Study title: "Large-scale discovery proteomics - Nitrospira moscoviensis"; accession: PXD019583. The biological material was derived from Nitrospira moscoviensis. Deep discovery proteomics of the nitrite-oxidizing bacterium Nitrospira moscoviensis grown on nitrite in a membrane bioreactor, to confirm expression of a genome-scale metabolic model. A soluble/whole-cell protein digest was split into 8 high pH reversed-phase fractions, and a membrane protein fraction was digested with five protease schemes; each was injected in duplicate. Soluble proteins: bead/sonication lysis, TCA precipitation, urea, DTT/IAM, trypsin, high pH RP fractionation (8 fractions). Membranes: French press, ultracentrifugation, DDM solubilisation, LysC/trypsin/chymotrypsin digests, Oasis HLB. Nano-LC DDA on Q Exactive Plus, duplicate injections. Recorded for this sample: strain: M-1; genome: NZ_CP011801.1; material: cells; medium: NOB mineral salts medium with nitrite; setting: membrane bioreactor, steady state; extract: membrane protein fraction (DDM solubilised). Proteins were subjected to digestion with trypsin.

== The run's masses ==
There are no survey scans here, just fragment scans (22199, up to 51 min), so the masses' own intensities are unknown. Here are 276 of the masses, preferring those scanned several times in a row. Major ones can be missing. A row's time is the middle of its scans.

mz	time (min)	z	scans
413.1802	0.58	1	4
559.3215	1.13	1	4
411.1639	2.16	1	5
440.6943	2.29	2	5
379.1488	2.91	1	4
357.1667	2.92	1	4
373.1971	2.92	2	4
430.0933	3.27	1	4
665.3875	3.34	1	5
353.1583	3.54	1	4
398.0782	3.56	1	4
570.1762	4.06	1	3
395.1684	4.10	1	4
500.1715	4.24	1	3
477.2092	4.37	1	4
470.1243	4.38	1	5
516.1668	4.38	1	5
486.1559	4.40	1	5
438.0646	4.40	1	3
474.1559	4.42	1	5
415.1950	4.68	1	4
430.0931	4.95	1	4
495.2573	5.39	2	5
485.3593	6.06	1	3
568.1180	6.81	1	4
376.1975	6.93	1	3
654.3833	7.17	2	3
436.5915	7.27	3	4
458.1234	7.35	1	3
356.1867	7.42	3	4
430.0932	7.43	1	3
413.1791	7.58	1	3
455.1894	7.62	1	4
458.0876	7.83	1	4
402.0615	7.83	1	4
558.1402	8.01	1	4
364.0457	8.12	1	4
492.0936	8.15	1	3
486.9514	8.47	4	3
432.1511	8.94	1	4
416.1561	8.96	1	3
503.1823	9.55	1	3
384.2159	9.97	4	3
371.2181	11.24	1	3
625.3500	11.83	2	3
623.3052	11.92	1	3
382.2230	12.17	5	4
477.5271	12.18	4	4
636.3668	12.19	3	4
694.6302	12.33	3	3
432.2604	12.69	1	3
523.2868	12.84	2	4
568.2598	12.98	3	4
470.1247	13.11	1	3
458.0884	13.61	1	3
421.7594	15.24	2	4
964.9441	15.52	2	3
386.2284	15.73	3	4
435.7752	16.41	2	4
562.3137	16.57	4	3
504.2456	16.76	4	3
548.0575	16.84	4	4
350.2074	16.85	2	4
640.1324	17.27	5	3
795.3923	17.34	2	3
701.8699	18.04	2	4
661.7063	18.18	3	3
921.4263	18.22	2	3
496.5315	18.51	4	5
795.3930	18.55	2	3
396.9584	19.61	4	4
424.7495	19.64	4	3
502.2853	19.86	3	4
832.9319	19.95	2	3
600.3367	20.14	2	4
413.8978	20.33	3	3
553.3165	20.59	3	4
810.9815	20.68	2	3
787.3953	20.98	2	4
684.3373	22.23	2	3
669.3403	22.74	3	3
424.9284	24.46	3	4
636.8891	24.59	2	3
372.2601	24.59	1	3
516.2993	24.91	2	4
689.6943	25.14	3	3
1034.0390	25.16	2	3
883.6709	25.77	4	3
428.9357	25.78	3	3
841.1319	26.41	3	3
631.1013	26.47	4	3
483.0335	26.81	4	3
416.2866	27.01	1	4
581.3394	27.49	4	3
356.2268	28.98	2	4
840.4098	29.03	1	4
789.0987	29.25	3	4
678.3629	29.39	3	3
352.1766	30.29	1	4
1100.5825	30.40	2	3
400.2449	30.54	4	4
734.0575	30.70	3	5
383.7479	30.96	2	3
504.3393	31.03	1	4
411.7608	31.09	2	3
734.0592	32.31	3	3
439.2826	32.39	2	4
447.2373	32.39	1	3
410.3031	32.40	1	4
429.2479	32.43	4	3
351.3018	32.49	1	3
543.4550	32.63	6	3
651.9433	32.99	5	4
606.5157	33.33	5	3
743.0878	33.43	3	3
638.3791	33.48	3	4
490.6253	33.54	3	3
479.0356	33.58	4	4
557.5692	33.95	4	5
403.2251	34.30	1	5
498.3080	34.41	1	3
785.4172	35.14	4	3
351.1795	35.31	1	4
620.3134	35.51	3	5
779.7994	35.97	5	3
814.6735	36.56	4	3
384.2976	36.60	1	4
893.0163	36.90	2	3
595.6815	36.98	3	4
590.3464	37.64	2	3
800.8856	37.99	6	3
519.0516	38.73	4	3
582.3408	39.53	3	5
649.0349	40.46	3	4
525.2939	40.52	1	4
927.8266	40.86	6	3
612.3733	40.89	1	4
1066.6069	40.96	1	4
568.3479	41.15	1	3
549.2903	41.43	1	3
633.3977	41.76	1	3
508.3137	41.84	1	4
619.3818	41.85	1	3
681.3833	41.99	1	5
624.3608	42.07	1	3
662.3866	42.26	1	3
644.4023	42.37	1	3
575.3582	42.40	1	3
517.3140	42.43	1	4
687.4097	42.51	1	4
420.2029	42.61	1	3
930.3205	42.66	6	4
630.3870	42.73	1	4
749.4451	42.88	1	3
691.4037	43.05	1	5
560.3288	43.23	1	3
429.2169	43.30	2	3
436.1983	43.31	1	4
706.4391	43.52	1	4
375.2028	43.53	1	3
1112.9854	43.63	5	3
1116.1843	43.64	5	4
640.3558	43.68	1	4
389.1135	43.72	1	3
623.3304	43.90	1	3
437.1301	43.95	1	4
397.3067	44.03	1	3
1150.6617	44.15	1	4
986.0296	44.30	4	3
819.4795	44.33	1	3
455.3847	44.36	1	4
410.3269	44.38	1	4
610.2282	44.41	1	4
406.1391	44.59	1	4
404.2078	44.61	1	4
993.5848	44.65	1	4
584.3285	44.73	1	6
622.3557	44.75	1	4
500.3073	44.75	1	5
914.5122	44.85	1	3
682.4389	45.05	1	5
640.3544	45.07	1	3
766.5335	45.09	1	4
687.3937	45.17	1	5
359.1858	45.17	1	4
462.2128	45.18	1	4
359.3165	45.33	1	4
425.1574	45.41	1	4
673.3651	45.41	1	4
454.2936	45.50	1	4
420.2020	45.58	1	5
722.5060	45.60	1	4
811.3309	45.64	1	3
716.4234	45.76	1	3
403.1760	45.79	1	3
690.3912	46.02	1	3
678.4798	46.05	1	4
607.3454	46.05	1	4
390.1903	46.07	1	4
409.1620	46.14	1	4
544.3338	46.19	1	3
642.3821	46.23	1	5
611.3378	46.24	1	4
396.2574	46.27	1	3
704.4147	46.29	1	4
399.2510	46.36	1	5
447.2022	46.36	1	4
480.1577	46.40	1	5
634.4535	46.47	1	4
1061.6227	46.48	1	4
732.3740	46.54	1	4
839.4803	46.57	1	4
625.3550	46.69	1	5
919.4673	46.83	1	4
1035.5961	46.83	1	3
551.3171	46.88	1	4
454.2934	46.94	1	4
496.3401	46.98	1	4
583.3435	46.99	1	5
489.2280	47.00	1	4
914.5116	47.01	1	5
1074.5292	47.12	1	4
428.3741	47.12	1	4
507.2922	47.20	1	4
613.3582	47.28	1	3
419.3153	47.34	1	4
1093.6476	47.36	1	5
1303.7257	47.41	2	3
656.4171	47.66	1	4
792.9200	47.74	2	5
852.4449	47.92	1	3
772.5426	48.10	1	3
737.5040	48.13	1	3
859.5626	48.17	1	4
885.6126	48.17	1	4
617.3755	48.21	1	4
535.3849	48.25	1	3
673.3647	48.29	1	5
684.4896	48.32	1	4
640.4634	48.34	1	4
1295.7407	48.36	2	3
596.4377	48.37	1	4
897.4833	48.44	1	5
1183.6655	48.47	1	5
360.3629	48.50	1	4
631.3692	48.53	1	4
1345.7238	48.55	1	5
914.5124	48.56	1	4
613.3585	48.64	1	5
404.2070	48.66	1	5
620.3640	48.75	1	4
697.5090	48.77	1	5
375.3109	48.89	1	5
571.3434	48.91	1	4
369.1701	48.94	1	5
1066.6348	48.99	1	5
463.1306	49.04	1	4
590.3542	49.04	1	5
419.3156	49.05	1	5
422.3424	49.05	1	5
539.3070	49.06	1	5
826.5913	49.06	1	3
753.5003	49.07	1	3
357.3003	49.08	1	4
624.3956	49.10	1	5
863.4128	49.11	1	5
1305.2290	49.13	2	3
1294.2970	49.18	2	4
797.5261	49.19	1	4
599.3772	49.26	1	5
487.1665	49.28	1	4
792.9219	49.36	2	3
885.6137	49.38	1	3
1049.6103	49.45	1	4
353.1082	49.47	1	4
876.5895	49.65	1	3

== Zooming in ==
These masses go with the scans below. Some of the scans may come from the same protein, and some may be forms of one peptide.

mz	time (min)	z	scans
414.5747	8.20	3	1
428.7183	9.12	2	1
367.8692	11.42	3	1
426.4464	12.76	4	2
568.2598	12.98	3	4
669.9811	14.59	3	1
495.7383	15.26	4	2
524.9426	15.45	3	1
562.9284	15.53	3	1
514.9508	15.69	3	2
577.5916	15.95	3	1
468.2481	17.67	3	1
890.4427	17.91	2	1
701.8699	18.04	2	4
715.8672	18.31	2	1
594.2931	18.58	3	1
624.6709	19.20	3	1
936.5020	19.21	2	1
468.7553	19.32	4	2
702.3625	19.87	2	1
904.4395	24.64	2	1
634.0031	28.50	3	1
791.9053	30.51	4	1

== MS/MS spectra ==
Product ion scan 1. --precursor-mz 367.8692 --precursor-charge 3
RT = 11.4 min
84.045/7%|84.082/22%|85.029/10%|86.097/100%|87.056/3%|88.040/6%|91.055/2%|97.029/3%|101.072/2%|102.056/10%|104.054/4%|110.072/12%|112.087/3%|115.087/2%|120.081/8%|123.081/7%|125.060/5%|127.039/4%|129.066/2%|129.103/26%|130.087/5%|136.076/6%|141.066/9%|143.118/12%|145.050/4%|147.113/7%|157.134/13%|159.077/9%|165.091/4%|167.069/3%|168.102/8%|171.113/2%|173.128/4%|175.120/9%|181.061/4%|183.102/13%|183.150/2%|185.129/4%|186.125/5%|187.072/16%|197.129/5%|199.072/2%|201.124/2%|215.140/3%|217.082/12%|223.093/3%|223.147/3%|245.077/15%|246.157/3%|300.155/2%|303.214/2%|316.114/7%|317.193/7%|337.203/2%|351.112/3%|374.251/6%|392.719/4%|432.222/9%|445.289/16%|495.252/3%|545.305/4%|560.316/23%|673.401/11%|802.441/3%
Best hit: LADELDAARK (prob. 0.99)
Annotated peaks: 84.045 (E-H2O immonium); 84.082 (K-NH3 immonium); 86.097 (L/I immonium); 88.040 (D immonium); 102.056 (E immonium); 112.087 (R-NH3 immonium); 129.103 (y1-H2O+); 130.087 (y1-NH3+); 147.113 (y1+); 157.134 (a2+); 185.129 (b2+); 223.147 (y4++); 300.155 (b3+); 303.214 (y2+); 316.114 (internal ADE); 337.203 (y6++); 374.251 (y3+); 392.719 (y7-H2O++); 445.289 (y4+); 560.316 (y5+); 673.401 (y6+); 802.441 (y7+)

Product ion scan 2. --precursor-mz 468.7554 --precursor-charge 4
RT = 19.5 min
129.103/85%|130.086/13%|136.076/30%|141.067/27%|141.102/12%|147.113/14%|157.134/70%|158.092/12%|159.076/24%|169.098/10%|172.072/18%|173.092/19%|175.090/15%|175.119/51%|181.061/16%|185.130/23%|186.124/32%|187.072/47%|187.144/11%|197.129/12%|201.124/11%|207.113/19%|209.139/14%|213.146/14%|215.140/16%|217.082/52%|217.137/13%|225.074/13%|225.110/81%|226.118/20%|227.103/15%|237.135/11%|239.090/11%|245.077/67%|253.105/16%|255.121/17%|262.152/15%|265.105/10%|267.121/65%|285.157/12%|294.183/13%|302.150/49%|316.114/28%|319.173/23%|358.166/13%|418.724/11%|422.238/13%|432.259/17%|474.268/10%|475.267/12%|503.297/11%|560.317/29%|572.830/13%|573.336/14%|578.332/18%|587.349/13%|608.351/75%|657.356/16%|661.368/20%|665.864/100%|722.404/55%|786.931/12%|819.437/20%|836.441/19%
Against scan 1, the neutral mass is about 770.41 Da heavier. Shared peaks include scan 1's b2+. Shifted by that mass, divided by the ion's charge: that scan's y4++ to 608.351 (y12++ here), y6++ to 722.404 (y14++ here).
Best hit: LADELDAARKQTGALSGR (prob. 0.99)
Annotated peaks: 157.134 (a2+); 158.092 (y1-NH3+); 175.119 (y1+); 185.130 (b2+); 302.150 (y3-NH3+); 316.114 (internal ADE); 319.173 (y3+); 432.259 (y4+); 503.297 (y5+); 560.317 (y6+); 572.830 (y11++); 573.336 (y11++ isotope); 608.351 (y12++); 657.356 (y13-NH3++); 661.368 (y7+); 665.864 (y13++); 722.404 (y14++); 786.931 (y15++)

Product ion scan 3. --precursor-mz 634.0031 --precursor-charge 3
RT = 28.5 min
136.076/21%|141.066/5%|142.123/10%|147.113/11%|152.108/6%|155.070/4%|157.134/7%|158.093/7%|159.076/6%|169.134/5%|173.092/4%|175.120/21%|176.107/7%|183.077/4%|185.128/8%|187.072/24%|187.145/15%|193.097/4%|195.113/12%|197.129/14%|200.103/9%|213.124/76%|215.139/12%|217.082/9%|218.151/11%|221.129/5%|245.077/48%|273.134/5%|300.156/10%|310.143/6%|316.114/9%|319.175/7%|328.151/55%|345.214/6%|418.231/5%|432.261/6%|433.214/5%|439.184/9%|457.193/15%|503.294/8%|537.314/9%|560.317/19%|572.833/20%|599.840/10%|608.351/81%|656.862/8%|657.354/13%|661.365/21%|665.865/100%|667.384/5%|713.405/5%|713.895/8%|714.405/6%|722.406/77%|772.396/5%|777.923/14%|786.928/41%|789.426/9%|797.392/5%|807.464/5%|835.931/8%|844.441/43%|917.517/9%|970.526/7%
Relative to scan 2, this peptide measures about 27.99 Da heavier. Recurring here: scan 2's y5+, y6+, y7+, y11++, y12++, y13++, y14++ and y15++. Moved by the same mass: that scan's b2+ to 213.124.
Best hit: [Formyl]-LADELDAARKQTGALSGR (prob. 0.85)
Annotated peaks: 141.066 (internal TG-H2O); 158.093 (y1-NH3+); 159.076 (internal TG); 175.120 (y1+); 185.128 (a2+); 187.072 (internal AD); 195.113 (b2-H2O+); 213.124 (b2+); 217.082 (internal DE-CO); 245.077 (internal DE); 300.156 (a3+); 310.143 (b3-H2O+); 316.114 (internal ADE); 319.175 (y3+); 328.151 (b3+); 432.261 (y4+); 439.184 (b4-H2O+); 457.193 (b4+); 503.294 (y5+); 537.314 (y10++); 560.317 (y6+); 572.833 (y11++); 599.840 (y12-NH3++); 608.351 (y12++); 656.862 (y13-H2O++); 657.354 (y13-NH3++); 661.365 (y7+); 665.865 (y13++); 713.405 (y14-H2O++); 713.895 (y14-NH3++); 722.406 (y14++); 772.396 (y8-NH3+); 777.923 (y15-H2O++); 786.928 (y15++); 789.426 (y8+); 835.931 (y16-NH3++); 844.441 (y16++); 917.517 (y9+)

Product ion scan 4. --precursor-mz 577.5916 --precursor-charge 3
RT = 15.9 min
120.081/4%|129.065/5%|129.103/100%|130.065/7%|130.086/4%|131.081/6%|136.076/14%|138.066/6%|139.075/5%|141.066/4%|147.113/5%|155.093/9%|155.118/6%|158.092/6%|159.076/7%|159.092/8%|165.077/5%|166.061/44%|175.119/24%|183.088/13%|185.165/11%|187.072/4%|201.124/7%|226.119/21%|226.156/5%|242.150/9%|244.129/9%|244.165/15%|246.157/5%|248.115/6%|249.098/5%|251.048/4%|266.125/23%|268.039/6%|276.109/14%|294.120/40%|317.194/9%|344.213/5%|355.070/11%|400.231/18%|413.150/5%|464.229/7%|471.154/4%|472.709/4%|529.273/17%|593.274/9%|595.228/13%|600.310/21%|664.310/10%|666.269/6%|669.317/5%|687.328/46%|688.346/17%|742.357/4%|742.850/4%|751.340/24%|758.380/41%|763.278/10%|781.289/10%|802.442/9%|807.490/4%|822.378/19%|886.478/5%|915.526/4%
Best hit: [Formyl]-HQWDADKASAEM[Oxidation]AAR (prob. 0.85)
Annotated peaks: 138.066 (a1+); 158.092 (y1-NH3+); 159.092 (W immonium); 166.061 (b1+); 175.119 (y1+); 246.157 (y2+); 266.125 (a2+); 276.109 (b2-H2O+); 294.120 (b2+); 317.194 (y3+); 400.231 (y4-CH4SO+); 464.229 (y4+); 529.273 (y5-CH4SO+); 593.274 (y5+); 595.228 (b4+); 600.310 (y6-CH4SO+); 664.310 (y6+); 666.269 (b5+); 751.340 (y7+); 758.380 (y8-CH4SO+); 763.278 (b6-H2O+); 781.289 (b6+); 822.378 (y8+); 886.478 (y9-CH4SO+)

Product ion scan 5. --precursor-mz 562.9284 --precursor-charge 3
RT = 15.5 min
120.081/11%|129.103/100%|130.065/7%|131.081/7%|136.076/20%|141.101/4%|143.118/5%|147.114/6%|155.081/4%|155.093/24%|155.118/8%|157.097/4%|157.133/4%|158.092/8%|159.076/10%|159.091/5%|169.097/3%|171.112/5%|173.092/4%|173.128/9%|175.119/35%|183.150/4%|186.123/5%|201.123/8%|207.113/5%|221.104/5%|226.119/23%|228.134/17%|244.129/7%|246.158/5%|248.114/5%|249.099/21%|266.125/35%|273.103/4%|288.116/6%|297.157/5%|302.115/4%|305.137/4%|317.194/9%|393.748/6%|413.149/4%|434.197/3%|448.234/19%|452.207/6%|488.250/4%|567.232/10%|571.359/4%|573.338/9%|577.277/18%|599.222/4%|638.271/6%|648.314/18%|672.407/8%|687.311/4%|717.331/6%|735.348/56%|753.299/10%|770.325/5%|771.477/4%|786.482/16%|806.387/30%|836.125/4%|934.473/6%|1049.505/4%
Against scan 4, the neutral mass is about 43.99 Da lighter. Shared peaks include that scan's y1+, y2+ and y3+.
Best hit: HQWDADKASAEMAAR (prob. 0.99)
Annotated peaks: 131.081 (internal AS-CO); 158.092 (y1-NH3+); 159.076 (internal AS); 159.091 (W immonium); 175.119 (y1+); 244.129 (internal DK); 246.158 (y2+); 248.114 (b2-H2O+); 249.099 (b2-NH3+); 266.125 (b2+); 302.115 (internal WD); 317.194 (y3+); 434.197 (b3-H2O+); 448.234 (y4+); 452.207 (b3+); 567.232 (b4+); 577.277 (y5+); 638.271 (b5+); 648.314 (y6+); 717.331 (y7-H2O+); 735.348 (y7+); 753.299 (b6+); 806.387 (y8+); 934.473 (y9+); 1049.505 (y10+)

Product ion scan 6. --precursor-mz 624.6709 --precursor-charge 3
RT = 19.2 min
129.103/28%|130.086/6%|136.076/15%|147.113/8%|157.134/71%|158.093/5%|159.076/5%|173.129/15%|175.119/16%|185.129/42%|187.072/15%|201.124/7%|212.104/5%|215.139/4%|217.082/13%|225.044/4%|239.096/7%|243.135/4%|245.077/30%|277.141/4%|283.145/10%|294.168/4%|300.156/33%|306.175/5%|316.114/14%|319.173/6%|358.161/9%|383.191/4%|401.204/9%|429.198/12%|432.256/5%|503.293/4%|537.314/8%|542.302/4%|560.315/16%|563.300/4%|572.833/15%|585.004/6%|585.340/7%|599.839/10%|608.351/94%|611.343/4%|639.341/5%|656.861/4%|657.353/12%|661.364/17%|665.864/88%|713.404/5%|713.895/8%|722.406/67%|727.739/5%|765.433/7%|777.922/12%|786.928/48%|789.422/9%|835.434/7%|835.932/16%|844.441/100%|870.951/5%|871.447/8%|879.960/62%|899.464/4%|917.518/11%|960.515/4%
Same neutral mass as scan 2, in a different charge state and at about the same time. Recurring here: that scan's y5+, y6+, y7+, y11++, y12++, y13++, y14++ and y15++.
Best hit: LADELDAARKQTGALSGR (prob. 0.99)
Annotated peaks: 157.134 (a2+); 158.093 (y1-NH3+); 159.076 (internal TG); 173.129 (internal LS-CO); 175.119 (y1+); 185.129 (b2+); 187.072 (internal AD); 201.124 (internal LS); 215.139 (internal EL-CO); 217.082 (internal DE-CO); 243.135 (internal EL); 245.077 (internal DE); 300.156 (b3+); 316.114 (internal ADE); 319.173 (y3+); 358.161 (internal DEL); 401.204 (a4+); 429.198 (b4+); 432.256 (y4+); 503.293 (y5+); 537.314 (y10++); 560.315 (y6+); 563.300 (y16+++); 572.833 (y11++); 599.839 (y12-NH3++); 608.351 (y12++); 656.861 (y13-H2O++); 657.353 (y13-NH3++); 661.364 (y7+); 665.864 (y13++); 713.404 (y14-H2O++); 713.895 (y14-NH3++); 722.406 (y14++); 777.922 (y15-H2O++); 786.928 (y15++); 789.422 (y8+); 835.434 (y16-H2O++); 835.932 (y16-NH3++); 844.441 (y16++); 870.951 (y17-H2O++); 871.447 (y17-NH3++); 879.960 (y17++); 917.518 (y9+)

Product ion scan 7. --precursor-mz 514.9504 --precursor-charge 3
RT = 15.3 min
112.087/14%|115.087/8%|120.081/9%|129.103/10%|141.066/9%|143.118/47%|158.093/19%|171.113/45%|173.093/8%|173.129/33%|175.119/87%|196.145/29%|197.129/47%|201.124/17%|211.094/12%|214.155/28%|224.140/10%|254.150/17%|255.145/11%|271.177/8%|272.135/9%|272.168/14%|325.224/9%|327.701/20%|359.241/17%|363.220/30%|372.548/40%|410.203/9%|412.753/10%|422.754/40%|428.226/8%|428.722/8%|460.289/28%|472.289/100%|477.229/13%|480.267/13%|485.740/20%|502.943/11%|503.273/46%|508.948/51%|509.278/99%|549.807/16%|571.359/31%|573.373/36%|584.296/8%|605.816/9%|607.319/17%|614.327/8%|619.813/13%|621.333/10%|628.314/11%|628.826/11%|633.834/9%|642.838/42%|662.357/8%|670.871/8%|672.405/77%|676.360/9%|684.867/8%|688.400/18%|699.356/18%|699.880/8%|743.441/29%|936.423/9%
Best hit: QLADRDRDLTALR (prob. 0.99)
Annotated peaks: 112.087 (R-NH3 immonium); 158.093 (y1-NH3+); 173.093 (internal TA); 175.119 (y1+); 214.155 (a2+); 224.140 (b2-H2O+); 271.177 (y2-NH3+); 272.135 (internal DR); 359.241 (y3+); 410.203 (b4-H2O+); 422.754 (y7++); 428.226 (b7++); 460.289 (y4+); 477.229 (b8-NH3++); 480.267 (y8++); 485.740 (b8++); 508.948 (precursor-H2O+++); 509.278 (precursor-NH3+++); 549.807 (y9-NH3++); 573.373 (y5+); 584.296 (b10-NH3++); 607.319 (y10-NH3++); 619.813 (b11-NH3++); 642.838 (y11-NH3++); 684.867 (b12++); 688.400 (y6+)

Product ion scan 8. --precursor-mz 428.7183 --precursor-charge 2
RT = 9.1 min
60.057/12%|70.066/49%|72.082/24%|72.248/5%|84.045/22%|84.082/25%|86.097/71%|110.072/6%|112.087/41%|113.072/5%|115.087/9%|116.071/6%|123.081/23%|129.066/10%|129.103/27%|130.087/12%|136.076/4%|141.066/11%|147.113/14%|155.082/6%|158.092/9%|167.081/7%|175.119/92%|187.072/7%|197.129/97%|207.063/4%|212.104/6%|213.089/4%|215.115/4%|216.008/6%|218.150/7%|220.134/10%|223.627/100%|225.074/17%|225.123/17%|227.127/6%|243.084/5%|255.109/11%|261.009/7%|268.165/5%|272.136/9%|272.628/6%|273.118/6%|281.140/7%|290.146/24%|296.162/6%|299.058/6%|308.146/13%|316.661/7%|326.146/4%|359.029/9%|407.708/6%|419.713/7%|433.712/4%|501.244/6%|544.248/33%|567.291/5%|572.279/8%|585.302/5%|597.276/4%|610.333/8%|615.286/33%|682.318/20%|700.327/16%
Best hit: [Gln->pyro-Glu]-QLADRDR (prob. 0.90)
Annotated peaks: 84.045 (a1+); 86.097 (L/I immonium); 112.087 (R-NH3 immonium); 158.092 (y1-NH3+); 175.119 (y1+); 187.072 (internal AD); 197.129 (a2+); 225.123 (b2+); 268.165 (a3+); 272.136 (y2-H2O+); 272.628 (y4-NH3++); 273.118 (y2-NH3+); 281.140 (y4++); 290.146 (y2+); 296.162 (b3+); 308.146 (y5-NH3++); 316.661 (y5++); 419.713 (precursor-H2O++); 544.248 (y4-NH3+); 567.291 (b5+); 615.286 (y5-NH3+); 682.318 (b6+)

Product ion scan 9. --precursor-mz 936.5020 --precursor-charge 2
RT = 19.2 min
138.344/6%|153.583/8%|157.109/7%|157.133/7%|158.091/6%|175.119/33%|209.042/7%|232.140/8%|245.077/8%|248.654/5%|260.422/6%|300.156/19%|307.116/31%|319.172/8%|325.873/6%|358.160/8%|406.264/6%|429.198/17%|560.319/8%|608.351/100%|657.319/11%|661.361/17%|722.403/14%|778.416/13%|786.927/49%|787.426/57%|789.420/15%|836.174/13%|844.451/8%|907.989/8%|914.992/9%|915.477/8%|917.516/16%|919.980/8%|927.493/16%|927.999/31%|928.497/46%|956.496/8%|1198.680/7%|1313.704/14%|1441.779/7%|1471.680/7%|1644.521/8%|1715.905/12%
Same neutral mass as scan 6, at another charge and at about the same time. The peaks in common include scan 6's y6+, y7+, y8+, y9+, y12++, y14++, y15++ and y16++.
Best hit: LADELDAARKQTGALSGR (prob. 0.99)
Annotated peaks: 157.109 (y1-H2O+); 157.133 (a2+); 158.091 (y1-NH3+); 175.119 (y1+); 232.140 (y2+); 245.077 (internal DE); 300.156 (b3+); 319.172 (y3+); 358.160 (internal DEL); 429.198 (b4+); 560.319 (y6+); 608.351 (y12++); 657.319 (b6+); 661.361 (y7+); 722.403 (y14++); 778.416 (y15-NH3++); 786.927 (y15++); 787.426 (y15++ isotope); 789.420 (y8+); 844.451 (y16++); 917.516 (y9+); 927.493 (precursor-H2O++); 927.999 (precursor-NH3++); 928.497 (precursor-NH3++ isotope); 1198.680 (y12-NH3+); 1313.704 (y13-NH3+)

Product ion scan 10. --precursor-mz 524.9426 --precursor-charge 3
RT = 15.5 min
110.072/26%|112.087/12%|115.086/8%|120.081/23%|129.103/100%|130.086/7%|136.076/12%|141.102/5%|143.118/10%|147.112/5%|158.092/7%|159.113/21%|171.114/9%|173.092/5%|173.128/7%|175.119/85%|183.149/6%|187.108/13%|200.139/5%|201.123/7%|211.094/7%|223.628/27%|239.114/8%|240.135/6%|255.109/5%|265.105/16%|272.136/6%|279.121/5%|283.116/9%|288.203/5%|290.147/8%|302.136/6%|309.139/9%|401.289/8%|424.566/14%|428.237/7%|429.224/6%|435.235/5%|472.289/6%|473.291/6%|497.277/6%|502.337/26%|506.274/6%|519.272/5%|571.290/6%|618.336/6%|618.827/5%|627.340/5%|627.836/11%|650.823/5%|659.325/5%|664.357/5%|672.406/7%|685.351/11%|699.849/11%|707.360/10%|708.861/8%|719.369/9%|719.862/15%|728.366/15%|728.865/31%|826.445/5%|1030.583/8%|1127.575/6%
Best hit: VSDLERQLADRDR (prob. 0.90)
Annotated peaks: 112.087 (R-NH3 immonium); 158.092 (y1-NH3+); 159.113 (a2+); 175.119 (y1+); 187.108 (b2+); 223.628 (y3++); 272.136 (y2-H2O+); 290.147 (y2+); 302.136 (b3+); 424.566 (y10+++); 428.237 (y3-H2O+); 429.224 (y3-NH3+); 506.274 (y8-H2O++); 519.272 (precursor-NH3+++); 571.290 (y9-NH3++); 627.340 (y10-H2O++); 627.836 (y10-NH3++); 685.351 (y11-NH3++); 699.849 (b12++); 728.366 (y6-NH3+); 728.865 (y12-NH3++); 1127.575 (b10+)

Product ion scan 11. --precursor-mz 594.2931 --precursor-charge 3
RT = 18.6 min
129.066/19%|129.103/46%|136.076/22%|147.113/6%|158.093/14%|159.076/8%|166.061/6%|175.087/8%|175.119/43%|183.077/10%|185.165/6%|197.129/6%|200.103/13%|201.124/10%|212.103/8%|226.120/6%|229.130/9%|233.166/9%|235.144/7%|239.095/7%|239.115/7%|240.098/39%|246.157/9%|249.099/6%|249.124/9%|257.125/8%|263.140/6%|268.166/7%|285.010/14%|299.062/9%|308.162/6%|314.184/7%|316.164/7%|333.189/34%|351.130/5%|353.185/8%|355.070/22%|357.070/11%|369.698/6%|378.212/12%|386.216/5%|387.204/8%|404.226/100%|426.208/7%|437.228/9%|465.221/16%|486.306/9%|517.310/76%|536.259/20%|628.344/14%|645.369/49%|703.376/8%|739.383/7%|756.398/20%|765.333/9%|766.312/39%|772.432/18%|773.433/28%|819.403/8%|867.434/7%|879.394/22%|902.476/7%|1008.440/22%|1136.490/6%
Best hit: AQQHAN[Deamidated]DLEQQLASAR (prob. 0.95)
Annotated peaks: 158.093 (y1-NH3+); 159.076 (internal AS); 175.119 (y1+); 183.077 (b2-NH3+); 200.103 (b2+); 229.130 (y2-NH3+); 246.157 (y2+); 257.125 (internal QQ); 314.184 (y6-H2O++); 316.164 (y3-NH3+); 333.189 (y3+); 378.212 (y7-H2O++); 386.216 (y4-H2O+); 404.226 (y4+); 437.228 (a4+); 465.221 (b4+); 517.310 (y5+); 536.259 (b5+); 628.344 (y6-NH3+); 645.369 (y6+); 756.398 (y7-NH3+); 766.312 (b7+); 773.433 (y7+); 879.394 (b8+); 902.476 (y8+); 1008.440 (b9+); 1136.490 (b10+)

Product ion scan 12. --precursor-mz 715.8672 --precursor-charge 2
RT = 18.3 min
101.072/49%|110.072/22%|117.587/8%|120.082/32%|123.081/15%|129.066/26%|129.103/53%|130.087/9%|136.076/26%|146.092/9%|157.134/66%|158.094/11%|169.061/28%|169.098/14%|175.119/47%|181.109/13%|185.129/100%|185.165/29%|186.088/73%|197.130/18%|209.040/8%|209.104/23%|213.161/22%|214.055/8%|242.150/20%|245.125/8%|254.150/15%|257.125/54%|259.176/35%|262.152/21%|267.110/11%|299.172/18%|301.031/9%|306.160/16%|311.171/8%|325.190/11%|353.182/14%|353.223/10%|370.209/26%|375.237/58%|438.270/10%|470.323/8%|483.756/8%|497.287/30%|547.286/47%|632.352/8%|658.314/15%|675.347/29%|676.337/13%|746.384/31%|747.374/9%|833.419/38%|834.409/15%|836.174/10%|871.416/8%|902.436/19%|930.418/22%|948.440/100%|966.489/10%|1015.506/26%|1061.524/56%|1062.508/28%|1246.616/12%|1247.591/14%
Best hit: LAGQLS[Formyl]SAQGDLSR (prob. 0.90)
Annotated peaks: 101.072 (Q immonium); 129.066 (internal AG); 157.134 (a2+); 158.094 (y1-NH3+); 175.119 (y1+); 185.129 (b2+); 186.088 (internal GQ); 242.150 (b3+); 245.125 (y2-NH3+); 257.125 (internal AGQ); 262.152 (y2+); 299.172 (internal GQL); 353.182 (b4-NH3+); 370.209 (b4+); 375.237 (y3+); 547.286 (y5+); 658.314 (y6-NH3+); 675.347 (y6+); 746.384 (y7+); 833.419 (y8+); 930.418 (y9-H2O+); 948.440 (y9+); 1061.524 (y10+); 1246.616 (y12+)

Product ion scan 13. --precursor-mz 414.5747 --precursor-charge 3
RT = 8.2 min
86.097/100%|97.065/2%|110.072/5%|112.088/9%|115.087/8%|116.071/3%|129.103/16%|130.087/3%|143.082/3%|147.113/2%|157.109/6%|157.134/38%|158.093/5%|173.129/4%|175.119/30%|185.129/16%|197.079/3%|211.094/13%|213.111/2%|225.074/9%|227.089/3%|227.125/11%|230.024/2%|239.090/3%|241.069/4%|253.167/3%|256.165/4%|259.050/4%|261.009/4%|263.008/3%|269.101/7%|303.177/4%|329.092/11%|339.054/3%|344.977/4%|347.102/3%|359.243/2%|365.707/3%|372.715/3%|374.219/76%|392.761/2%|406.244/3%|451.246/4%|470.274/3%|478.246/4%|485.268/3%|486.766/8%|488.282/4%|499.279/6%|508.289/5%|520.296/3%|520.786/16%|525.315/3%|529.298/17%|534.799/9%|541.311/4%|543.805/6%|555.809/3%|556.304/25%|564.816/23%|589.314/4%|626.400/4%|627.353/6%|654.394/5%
Best hit: LAALERERQR (prob. 0.99)
Annotated peaks: 86.097 (L/I immonium); 112.088 (R-NH3 immonium); 115.087 (internal AA-CO); 143.082 (internal AA); 157.109 (y1-H2O+); 157.134 (a2+); 158.093 (y1-NH3+); 175.119 (y1+); 185.129 (b2+); 256.165 (b3+); 303.177 (y2+); 372.715 (y5++); 470.274 (b8++); 485.268 (y7-NH3++); 520.296 (y8-H2O++); 520.786 (y8-NH3++); 529.298 (y8++); 555.809 (y9-H2O++); 556.304 (y9-NH3++); 564.816 (y9++); 626.400 (a6+); 654.394 (b6+)

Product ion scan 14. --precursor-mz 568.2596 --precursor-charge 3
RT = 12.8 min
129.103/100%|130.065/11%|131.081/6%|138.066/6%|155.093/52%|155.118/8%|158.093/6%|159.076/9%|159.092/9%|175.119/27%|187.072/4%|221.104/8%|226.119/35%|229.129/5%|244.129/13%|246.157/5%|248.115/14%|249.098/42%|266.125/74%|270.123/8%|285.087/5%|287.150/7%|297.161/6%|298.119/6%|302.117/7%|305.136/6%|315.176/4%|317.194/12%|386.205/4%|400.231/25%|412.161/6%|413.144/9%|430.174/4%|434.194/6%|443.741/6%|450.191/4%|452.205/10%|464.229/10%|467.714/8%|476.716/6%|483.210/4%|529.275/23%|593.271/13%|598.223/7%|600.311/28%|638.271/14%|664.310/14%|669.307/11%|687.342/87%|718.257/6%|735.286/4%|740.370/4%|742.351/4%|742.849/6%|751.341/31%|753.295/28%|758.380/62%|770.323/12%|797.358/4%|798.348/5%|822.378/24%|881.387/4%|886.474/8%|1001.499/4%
Compared with scan 5, the neutral mass is about 15.99 Da heavier. Shared peaks include that scan's b2+, b3+, b5+, b6+, y1+, y2+ and y3+. Shifted by that mass: scan 5's y4+ to 464.229, y5+ to 593.271, y6+ to 664.310, y7+ to 751.341, y8+ to 822.378.
Best hit: HQWDADKASAEM[Oxidation]AAR (prob. 0.99)
Annotated peaks: 158.093 (y1-NH3+); 159.092 (W immonium); 175.119 (y1+); 229.129 (y2-NH3+); 246.157 (y2+); 248.115 (b2-H2O+); 249.098 (b2-NH3+); 266.125 (b2+); 317.194 (y3+); 386.205 (internal ADKA); 400.231 (y4-CH4SO+); 430.174 (internal QWD); 434.194 (b3-H2O+); 452.205 (b3+); 464.229 (y4+); 467.714 (b8-H2O++); 476.716 (b8++); 529.275 (y5-CH4SO+); 593.271 (y5+); 600.311 (y6-CH4SO+); 638.271 (b5+); 664.310 (y6+); 687.342 (y7-CH4SO+); 735.286 (b6-H2O+); 751.341 (y7+); 753.295 (b6+); 758.380 (y8-CH4SO+); 822.378 (y8+); 881.387 (b7+); 886.474 (y9-CH4SO+); 1001.499 (y10-CH4SO+)

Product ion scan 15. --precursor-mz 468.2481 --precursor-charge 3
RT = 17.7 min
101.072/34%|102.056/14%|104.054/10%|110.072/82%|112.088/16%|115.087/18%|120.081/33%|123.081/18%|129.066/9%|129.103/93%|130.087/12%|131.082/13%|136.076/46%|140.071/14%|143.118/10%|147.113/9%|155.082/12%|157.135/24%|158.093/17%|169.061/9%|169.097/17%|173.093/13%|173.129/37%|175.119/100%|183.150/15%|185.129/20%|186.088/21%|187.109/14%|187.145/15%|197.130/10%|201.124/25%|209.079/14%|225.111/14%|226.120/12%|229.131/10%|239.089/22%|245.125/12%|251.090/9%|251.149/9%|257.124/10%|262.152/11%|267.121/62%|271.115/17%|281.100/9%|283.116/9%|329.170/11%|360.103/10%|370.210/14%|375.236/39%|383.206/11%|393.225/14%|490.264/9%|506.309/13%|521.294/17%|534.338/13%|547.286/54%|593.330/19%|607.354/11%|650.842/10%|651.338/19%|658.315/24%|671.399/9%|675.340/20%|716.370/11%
Compared with scan 12, the neutral mass is about 28.00 Da lighter. The peaks in common include that scan's b2+, b4+, y1+, y2+, y3+, y5+ and y6+.
Best hit: LAGQLSSAQGDLSR (prob. 0.99)
Annotated peaks: 101.072 (Q immonium); 112.088 (R-NH3 immonium); 157.135 (a2+); 158.093 (y1-NH3+); 175.119 (y1+); 185.129 (b2+); 245.125 (y2-NH3+); 257.124 (internal AGQ); 262.152 (y2+); 329.170 (y6-H2O++); 370.210 (b4+); 375.236 (y3+); 490.264 (y4+); 547.286 (y5+); 658.315 (y6-NH3+); 675.340 (y6+)

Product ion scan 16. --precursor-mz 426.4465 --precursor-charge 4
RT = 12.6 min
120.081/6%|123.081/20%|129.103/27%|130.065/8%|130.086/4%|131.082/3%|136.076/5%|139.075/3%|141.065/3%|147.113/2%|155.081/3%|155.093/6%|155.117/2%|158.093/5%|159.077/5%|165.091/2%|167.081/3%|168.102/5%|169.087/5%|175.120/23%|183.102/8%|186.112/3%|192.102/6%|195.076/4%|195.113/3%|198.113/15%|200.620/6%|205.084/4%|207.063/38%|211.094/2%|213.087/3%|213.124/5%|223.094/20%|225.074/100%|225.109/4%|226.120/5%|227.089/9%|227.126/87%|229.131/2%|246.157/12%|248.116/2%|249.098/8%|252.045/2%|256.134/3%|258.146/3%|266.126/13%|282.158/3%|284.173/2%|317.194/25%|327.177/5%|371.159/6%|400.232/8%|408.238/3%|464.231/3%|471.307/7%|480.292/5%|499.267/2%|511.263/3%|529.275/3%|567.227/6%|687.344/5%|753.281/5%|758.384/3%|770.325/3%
Same neutral mass as scan 14, at another charge and at about the same time. Recurring here: that scan's b2+, y1+, y2+, y3+ and y4+.
Best hit: HQWDADKASAEM[Oxidation]AAR (prob. 0.99)
Annotated peaks: 158.093 (y1-NH3+); 175.120 (y1+); 229.131 (y2-NH3+); 246.157 (y2+); 248.116 (b2-H2O+); 249.098 (b2-NH3+); 266.126 (b2+); 317.194 (y3+); 400.232 (y4-CH4SO+); 464.231 (y4+); 529.275 (y5-CH4SO+); 567.227 (b4+); 687.344 (y7-CH4SO+); 758.384 (y8-CH4SO+)

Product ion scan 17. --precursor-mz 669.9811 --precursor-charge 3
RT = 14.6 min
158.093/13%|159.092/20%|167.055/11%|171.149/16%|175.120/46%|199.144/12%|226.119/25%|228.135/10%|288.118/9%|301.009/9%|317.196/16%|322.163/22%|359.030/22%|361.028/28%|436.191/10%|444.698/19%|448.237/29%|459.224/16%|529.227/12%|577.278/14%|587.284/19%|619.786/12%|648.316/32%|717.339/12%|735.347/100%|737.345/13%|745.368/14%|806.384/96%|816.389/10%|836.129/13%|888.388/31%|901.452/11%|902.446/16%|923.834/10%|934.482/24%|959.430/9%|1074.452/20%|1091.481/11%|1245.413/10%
Against scan 5, this peptide measures about 321.16 Da heavier. Shared peaks include scan 5's y1+, y3+, y4+, y5+, y6+, y7+, y8+ and y9+. Moved by the same mass: scan 5's b2+ to 587.284 (b4+ here), b4+ to 888.388 (b6+ here), b5+ to 959.430 (b7+ here), b6+ to 1074.452 (b8+ here).
Best hit: [Formyl]-HRHQWDADKASAEMAAR (prob. 0.90)
Annotated peaks: 158.093 (y1-NH3+); 159.092 (W immonium); 175.120 (y1+); 288.118 (internal SAE); 317.196 (y3+); 322.163 (b2+); 436.191 (b6-NH3++); 444.698 (b6++); 448.237 (y4+); 459.224 (b3+); 577.278 (y5+); 587.284 (b4+); 648.316 (y6+); 717.339 (y7-H2O+); 735.347 (y7+); 806.384 (y8+); 888.388 (b6+); 934.482 (y9+); 959.430 (b7+); 1074.452 (b8+)

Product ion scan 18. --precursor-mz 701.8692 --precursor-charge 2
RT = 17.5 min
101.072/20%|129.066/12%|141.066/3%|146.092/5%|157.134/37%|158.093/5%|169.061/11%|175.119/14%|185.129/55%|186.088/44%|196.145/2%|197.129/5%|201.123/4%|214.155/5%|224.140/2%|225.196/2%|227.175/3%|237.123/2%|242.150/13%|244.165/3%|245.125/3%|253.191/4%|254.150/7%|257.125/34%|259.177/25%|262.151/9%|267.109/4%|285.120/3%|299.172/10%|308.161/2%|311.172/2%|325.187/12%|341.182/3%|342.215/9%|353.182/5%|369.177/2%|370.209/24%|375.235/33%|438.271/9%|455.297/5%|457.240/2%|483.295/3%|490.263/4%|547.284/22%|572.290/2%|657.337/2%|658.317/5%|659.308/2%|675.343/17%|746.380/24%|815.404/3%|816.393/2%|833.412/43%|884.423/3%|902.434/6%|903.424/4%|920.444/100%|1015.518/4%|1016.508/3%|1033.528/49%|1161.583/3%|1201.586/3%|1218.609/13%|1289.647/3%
The same neutral mass as scan 15, at another charge and at about the same time. The peaks in common include that scan's b2+, b4+, y1+, y2+, y3+, y4+, y5+ and y6+.
Best hit: LAGQLSSAQGDLSR (prob. 0.99)
Annotated peaks: 101.072 (Q immonium); 129.066 (internal AG); 157.134 (a2+); 158.093 (y1-NH3+); 175.119 (y1+); 185.129 (b2+); 186.088 (internal GQ); 201.123 (internal LS); 214.155 (a3+); 224.140 (b3-H2O+); 242.150 (b3+); 245.125 (y2-NH3+); 257.125 (internal AGQ); 262.151 (y2+); 299.172 (internal GQL); 342.215 (a4+); 353.182 (b4-NH3+); 370.209 (b4+); 375.235 (y3+); 455.297 (a5+); 483.295 (b5+); 490.263 (y4+); 547.284 (y5+); 572.290 (y11-H2O++); 657.337 (y6-H2O+); 658.317 (y6-NH3+); 675.343 (y6+); 746.380 (y7+); 815.404 (y8-H2O+); 816.393 (y8-NH3+); 833.412 (y8+); 902.434 (y9-H2O+); 903.424 (y9-NH3+); 920.444 (y9+); 1015.518 (y10-H2O+); 1016.508 (y10-NH3+); 1033.528 (y10+); 1161.583 (y11+); 1201.586 (y12-NH3+); 1218.609 (y12+); 1289.647 (y13+)

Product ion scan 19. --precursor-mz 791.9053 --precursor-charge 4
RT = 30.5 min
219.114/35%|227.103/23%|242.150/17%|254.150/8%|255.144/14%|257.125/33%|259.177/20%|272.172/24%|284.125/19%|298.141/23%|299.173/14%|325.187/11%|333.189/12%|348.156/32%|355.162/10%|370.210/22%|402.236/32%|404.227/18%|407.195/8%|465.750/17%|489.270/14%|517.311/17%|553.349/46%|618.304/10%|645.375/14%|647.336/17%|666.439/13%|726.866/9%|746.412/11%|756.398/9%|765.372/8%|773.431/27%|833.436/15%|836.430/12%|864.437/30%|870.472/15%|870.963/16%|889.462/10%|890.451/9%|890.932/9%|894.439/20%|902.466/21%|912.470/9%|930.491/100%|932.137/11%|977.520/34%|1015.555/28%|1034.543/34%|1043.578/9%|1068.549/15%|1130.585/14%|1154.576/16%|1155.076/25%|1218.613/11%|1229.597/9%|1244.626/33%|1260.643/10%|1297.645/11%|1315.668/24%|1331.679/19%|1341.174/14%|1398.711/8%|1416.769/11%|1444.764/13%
Best hit: LAGQLSSAQGDLSRAQQHANDLEQQLASAR via the M+1 peak (prob. 0.99)
Annotated peaks: 242.150 (b3+); 257.125 (internal AGQ); 299.173 (internal GQL); 333.189 (y3+); 370.210 (b4+); 404.227 (y4+); 517.311 (y5+); 645.375 (y6+); 726.866 (y13++); 756.398 (y7-NH3+); 773.431 (y7+); 836.430 (y23+++); 890.451 (y16++); 894.439 (y25+++); 902.466 (y8+); 932.137 (y26+++); 1015.555 (y9+); 1068.549 (y19++); 1130.585 (y10+); 1154.576 (y21++); 1155.076 (y21++ isotope); 1218.613 (y22++); 1244.626 (y11+); 1297.645 (y24++); 1315.668 (y12+); 1341.174 (y25++)

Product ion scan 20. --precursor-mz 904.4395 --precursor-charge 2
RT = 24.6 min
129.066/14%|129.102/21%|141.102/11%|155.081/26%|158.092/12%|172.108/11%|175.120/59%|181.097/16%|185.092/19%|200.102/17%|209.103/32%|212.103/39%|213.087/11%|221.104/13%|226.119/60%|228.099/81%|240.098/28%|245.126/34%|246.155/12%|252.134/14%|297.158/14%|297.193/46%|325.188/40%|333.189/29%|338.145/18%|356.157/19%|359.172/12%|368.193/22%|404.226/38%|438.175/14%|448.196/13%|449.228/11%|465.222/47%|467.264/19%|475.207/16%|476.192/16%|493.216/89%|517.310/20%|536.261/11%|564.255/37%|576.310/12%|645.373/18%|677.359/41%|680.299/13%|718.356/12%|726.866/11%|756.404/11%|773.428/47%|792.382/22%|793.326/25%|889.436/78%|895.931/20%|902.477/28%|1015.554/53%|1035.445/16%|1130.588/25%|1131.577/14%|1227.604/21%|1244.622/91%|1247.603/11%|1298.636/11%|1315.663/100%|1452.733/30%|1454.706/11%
Compared with scan 11, this peptide measures about 27.01 Da heavier. Recurring here: scan 11's y1+, y2+, y3+, y4+, y5+, y6+, y7+ and y8+. Shifted by that mass: scan 11's b7+ to 793.326, b9+ to 1035.445.
Best hit: [Formyl]-AQQHANDLEQQLASAR (prob. 0.90)
Annotated peaks: 158.092 (y1-NH3+); 175.120 (y1+); 200.102 (a2+); 209.103 (internal HA); 228.099 (b2+); 246.155 (y2+); 333.189 (y3+); 338.145 (b3-H2O+); 356.157 (b3+); 404.226 (y4+); 438.175 (internal HAND); 465.222 (a4+); 475.207 (b4-H2O+); 476.192 (b4-NH3+); 493.216 (b4+); 517.310 (y5+); 536.261 (a5+); 564.255 (b5+); 645.373 (y6+); 718.356 (y13-NH3++); 726.866 (y13++); 756.404 (y7-NH3+); 773.428 (y7+); 793.326 (b7+); 895.931 (precursor-NH3++); 902.477 (y8+); 1015.554 (y9+); 1035.445 (b9+); 1130.588 (y10+); 1227.604 (y11-NH3+); 1244.622 (y11+); 1298.636 (y12-NH3+); 1315.663 (y12+); 1452.733 (y13+)

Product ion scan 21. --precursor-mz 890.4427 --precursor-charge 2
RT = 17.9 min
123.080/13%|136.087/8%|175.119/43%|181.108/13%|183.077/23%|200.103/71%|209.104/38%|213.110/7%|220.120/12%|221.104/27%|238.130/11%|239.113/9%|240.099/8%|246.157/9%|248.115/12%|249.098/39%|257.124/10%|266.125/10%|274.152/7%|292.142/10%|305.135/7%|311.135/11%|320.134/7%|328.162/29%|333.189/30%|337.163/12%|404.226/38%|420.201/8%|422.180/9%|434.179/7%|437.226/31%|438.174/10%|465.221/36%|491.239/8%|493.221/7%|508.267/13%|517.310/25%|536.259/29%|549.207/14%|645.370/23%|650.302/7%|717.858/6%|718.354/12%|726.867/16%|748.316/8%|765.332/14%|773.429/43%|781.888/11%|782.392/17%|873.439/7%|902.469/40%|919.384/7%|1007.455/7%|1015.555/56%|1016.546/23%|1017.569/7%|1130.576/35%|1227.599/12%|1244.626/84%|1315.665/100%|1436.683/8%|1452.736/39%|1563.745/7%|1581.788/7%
Against scan 11, this peptide measures about 0.99 Da lighter. The peaks in common include scan 11's y1+, y2+, y3+, y4+, y5+, y6+, y7+ and y8+. Moved by the same mass: that scan's b7+ to 765.332, b9+ to 1007.455.
Best hit: AQQHANDLEQQLASAR (prob. 0.99)
Annotated peaks: 175.119 (y1+); 181.108 (internal HA-CO); 183.077 (b2-NH3+); 200.103 (b2+); 209.104 (internal HA); 238.130 (internal QH-CO); 246.157 (y2+); 257.124 (internal QQ); 266.125 (internal QH); 311.135 (b3-NH3+); 328.162 (b3+); 333.189 (y3+); 337.163 (internal QHA); 404.226 (y4+); 437.226 (a4+); 438.174 (internal HAND); 465.221 (b4+); 508.267 (a5+); 517.310 (y5+); 536.259 (b5+); 645.370 (y6+); 650.302 (b6+); 717.858 (y13-H2O++); 718.354 (y13-NH3++); 726.867 (y13++); 765.332 (b7+); 773.429 (y7+); 781.888 (y14-H2O++); 782.392 (y14-H2O++ isotope); 902.469 (y8+); 1007.455 (b9+); 1015.555 (y9+); 1130.576 (y10+); 1227.599 (y11-NH3+); 1244.626 (y11+); 1315.665 (y12+); 1452.736 (y13+); 1563.745 (y14-NH3+)

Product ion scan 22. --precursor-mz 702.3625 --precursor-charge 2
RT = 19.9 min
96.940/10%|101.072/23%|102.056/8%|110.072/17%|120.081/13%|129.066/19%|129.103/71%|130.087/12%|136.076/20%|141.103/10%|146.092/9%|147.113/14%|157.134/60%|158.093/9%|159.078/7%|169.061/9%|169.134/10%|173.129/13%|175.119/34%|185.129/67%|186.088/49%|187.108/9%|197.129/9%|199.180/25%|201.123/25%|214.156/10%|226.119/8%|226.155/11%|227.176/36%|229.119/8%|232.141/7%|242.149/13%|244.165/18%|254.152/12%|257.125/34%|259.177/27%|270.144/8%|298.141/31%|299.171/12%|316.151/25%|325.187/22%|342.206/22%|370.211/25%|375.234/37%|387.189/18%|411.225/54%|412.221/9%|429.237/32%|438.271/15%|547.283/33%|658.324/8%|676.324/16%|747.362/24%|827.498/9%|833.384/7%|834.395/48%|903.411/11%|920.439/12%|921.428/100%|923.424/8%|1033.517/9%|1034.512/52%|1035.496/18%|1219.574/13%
Relative to scan 18, this peptide measures about 0.99 Da heavier. Shared peaks include scan 18's b2+, b3+, b4+, y1+, y3+ and y5+. Moved by the same mass: scan 18's y6+ to 676.324, y7+ to 747.362, y8+ to 834.395, y9+ to 921.428, y10+ to 1034.512.
Best hit: LAGQLSSAQ[Deamidated]GDLSR (prob. 0.99)
Annotated peaks: 101.072 (Q immonium); 157.134 (a2+); 158.093 (y1-NH3+); 175.119 (y1+); 185.129 (b2+); 214.156 (a3+); 242.149 (b3+); 257.125 (internal AGQ); 298.141 (internal DLS-H2O); 299.171 (internal GQL); 316.151 (internal DLS); 370.211 (b4+); 375.234 (y3+); 547.283 (y5+); 676.324 (y6+); 747.362 (y7+); 834.395 (y8+); 903.411 (y9-H2O+); 921.428 (y9+); 1034.512 (y10+)

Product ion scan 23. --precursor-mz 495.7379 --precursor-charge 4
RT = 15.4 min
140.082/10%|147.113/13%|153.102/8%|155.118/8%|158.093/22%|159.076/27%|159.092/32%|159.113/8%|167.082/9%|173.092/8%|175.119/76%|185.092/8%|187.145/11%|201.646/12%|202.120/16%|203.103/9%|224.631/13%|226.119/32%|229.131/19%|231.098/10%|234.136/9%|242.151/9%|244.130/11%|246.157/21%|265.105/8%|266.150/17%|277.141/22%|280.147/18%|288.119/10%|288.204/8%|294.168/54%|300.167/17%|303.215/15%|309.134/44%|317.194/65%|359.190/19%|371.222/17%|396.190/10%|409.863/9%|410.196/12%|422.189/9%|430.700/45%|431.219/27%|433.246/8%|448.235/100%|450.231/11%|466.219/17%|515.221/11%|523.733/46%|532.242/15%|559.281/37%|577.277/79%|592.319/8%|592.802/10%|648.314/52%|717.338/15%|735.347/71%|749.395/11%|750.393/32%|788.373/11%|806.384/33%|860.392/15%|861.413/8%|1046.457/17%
Against scan 17, this peptide measures about 28.00 Da lighter. Recurring here: scan 17's y1+, y3+, y4+, y5+, y6+, y7+ and y8+. Shifted by that mass, divided by the ion's charge: scan 17's b2+ to 294.168, b4+ to 559.281, b6+ to 860.392, b6++ to 430.700, b8+ to 1046.457.
Best hit: HRHQWDADKASAEMAAR (prob. 0.99)
Annotated peaks: 158.093 (y1-NH3+); 159.076 (internal AS); 159.092 (W immonium); 175.119 (y1+); 229.131 (y2-NH3+); 244.130 (internal DK); 246.157 (y2+); 277.141 (b2-NH3+); 280.147 (b4++); 288.119 (internal SAE); 294.168 (b2+); 300.167 (y3-NH3+); 317.194 (y3+); 422.189 (b6-NH3++); 430.700 (b6++); 448.235 (y4+); 466.219 (b7++); 515.221 (b8-NH3++); 523.733 (b8++); 559.281 (b4+); 577.277 (y5+); 648.314 (y6+); 717.338 (y7-H2O+); 735.347 (y7+); 788.373 (y8-H2O+); 806.384 (y8+); 860.392 (b6+); 1046.457 (b8+)

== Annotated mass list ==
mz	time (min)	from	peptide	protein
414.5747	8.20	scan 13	LAALERERQR	Putative Outer membrane protein, OmpA/MotB family (A0A0K2G6R5)
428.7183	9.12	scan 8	[Gln->pyro-Glu]-QLADRDR	Putative Outer membrane protein, OmpA/MotB family (A0A0K2G6R5)
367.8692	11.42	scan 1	LADELDAARK	Putative Outer membrane protein, OmpA/MotB family (A0A0K2G6R5)
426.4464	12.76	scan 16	HQWDADKASAEM[Oxidation]AAR	Putative Outer membrane protein, OmpA/MotB family (A0A0K2G6R5)
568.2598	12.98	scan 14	HQWDADKASAEM[Oxidation]AAR	Putative Outer membrane protein, OmpA/MotB family (A0A0K2G6R5)
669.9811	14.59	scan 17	[Formyl]-HRHQWDADKASAEMAAR	Putative Outer membrane protein, OmpA/MotB family (A0A0K2G6R5)
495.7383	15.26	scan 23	HRHQWDADKASAEMAAR	Putative Outer membrane protein, OmpA/MotB family (A0A0K2G6R5)
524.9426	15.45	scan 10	VSDLERQLADRDR	Putative Outer membrane protein, OmpA/MotB family (A0A0K2G6R5)
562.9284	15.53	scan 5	HQWDADKASAEMAAR	Putative Outer membrane protein, OmpA/MotB family (A0A0K2G6R5)
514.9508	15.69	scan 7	QLADRDRDLTALR	Putative Outer membrane protein, OmpA/MotB family (A0A0K2G6R5)
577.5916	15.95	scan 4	[Formyl]-HQWDADKASAEM[Oxidation]AAR	Putative Outer membrane protein, OmpA/MotB family (A0A0K2G6R5)
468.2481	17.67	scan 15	LAGQLSSAQGDLSR	Putative Outer membrane protein, OmpA/MotB family (A0A0K2G6R5)
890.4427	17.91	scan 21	AQQHANDLEQQLASAR	Putative Outer membrane protein, OmpA/MotB family (A0A0K2G6R5)
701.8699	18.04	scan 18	LAGQLSSAQGDLSR	Putative Outer membrane protein, OmpA/MotB family (A0A0K2G6R5)
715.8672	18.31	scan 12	LAGQLS[Formyl]SAQGDLSR	Putative Outer membrane protein, OmpA/MotB family (A0A0K2G6R5)
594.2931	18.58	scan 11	AQQHAN[Deamidated]DLEQQLASAR	Putative Outer membrane protein, OmpA/MotB family (A0A0K2G6R5)
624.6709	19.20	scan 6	LADELDAARKQTGALSGR	Putative Outer membrane protein, OmpA/MotB family (A0A0K2G6R5)
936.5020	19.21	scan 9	LADELDAARKQTGALSGR	Putative Outer membrane protein, OmpA/MotB family (A0A0K2G6R5)
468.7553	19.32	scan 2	LADELDAARKQTGALSGR	Putative Outer membrane protein, OmpA/MotB family (A0A0K2G6R5)
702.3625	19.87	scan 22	LAGQLSSAQ[Deamidated]GDLSR	Putative Outer membrane protein, OmpA/MotB family (A0A0K2G6R5)
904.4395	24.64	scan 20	[Formyl]-AQQHANDLEQQLASAR	Putative Outer membrane protein, OmpA/MotB family (A0A0K2G6R5)
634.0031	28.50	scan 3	[Formyl]-LADELDAARKQTGALSGR	Putative Outer membrane protein, OmpA/MotB family (A0A0K2G6R5)
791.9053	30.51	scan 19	LAGQLSSAQGDLSRAQQHANDLEQQLASAR via the M+1 peak	Putative Outer membrane protein, OmpA/MotB family (A0A0K2G6R5)

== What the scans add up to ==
- Scans 1, 2, 3, 4, 5, 6, 7, 8, 9, 10, 11, 12, 13, 14, 15, 16, 17, 18, 19, 20, 21, 22 and 23: 11 peptides of Putative Outer membrane protein, OmpA/MotB family (NITMOv2_0198, A0A0K2G6R5). These scans cover residues 37-100 and 109-138 of its 415 residues.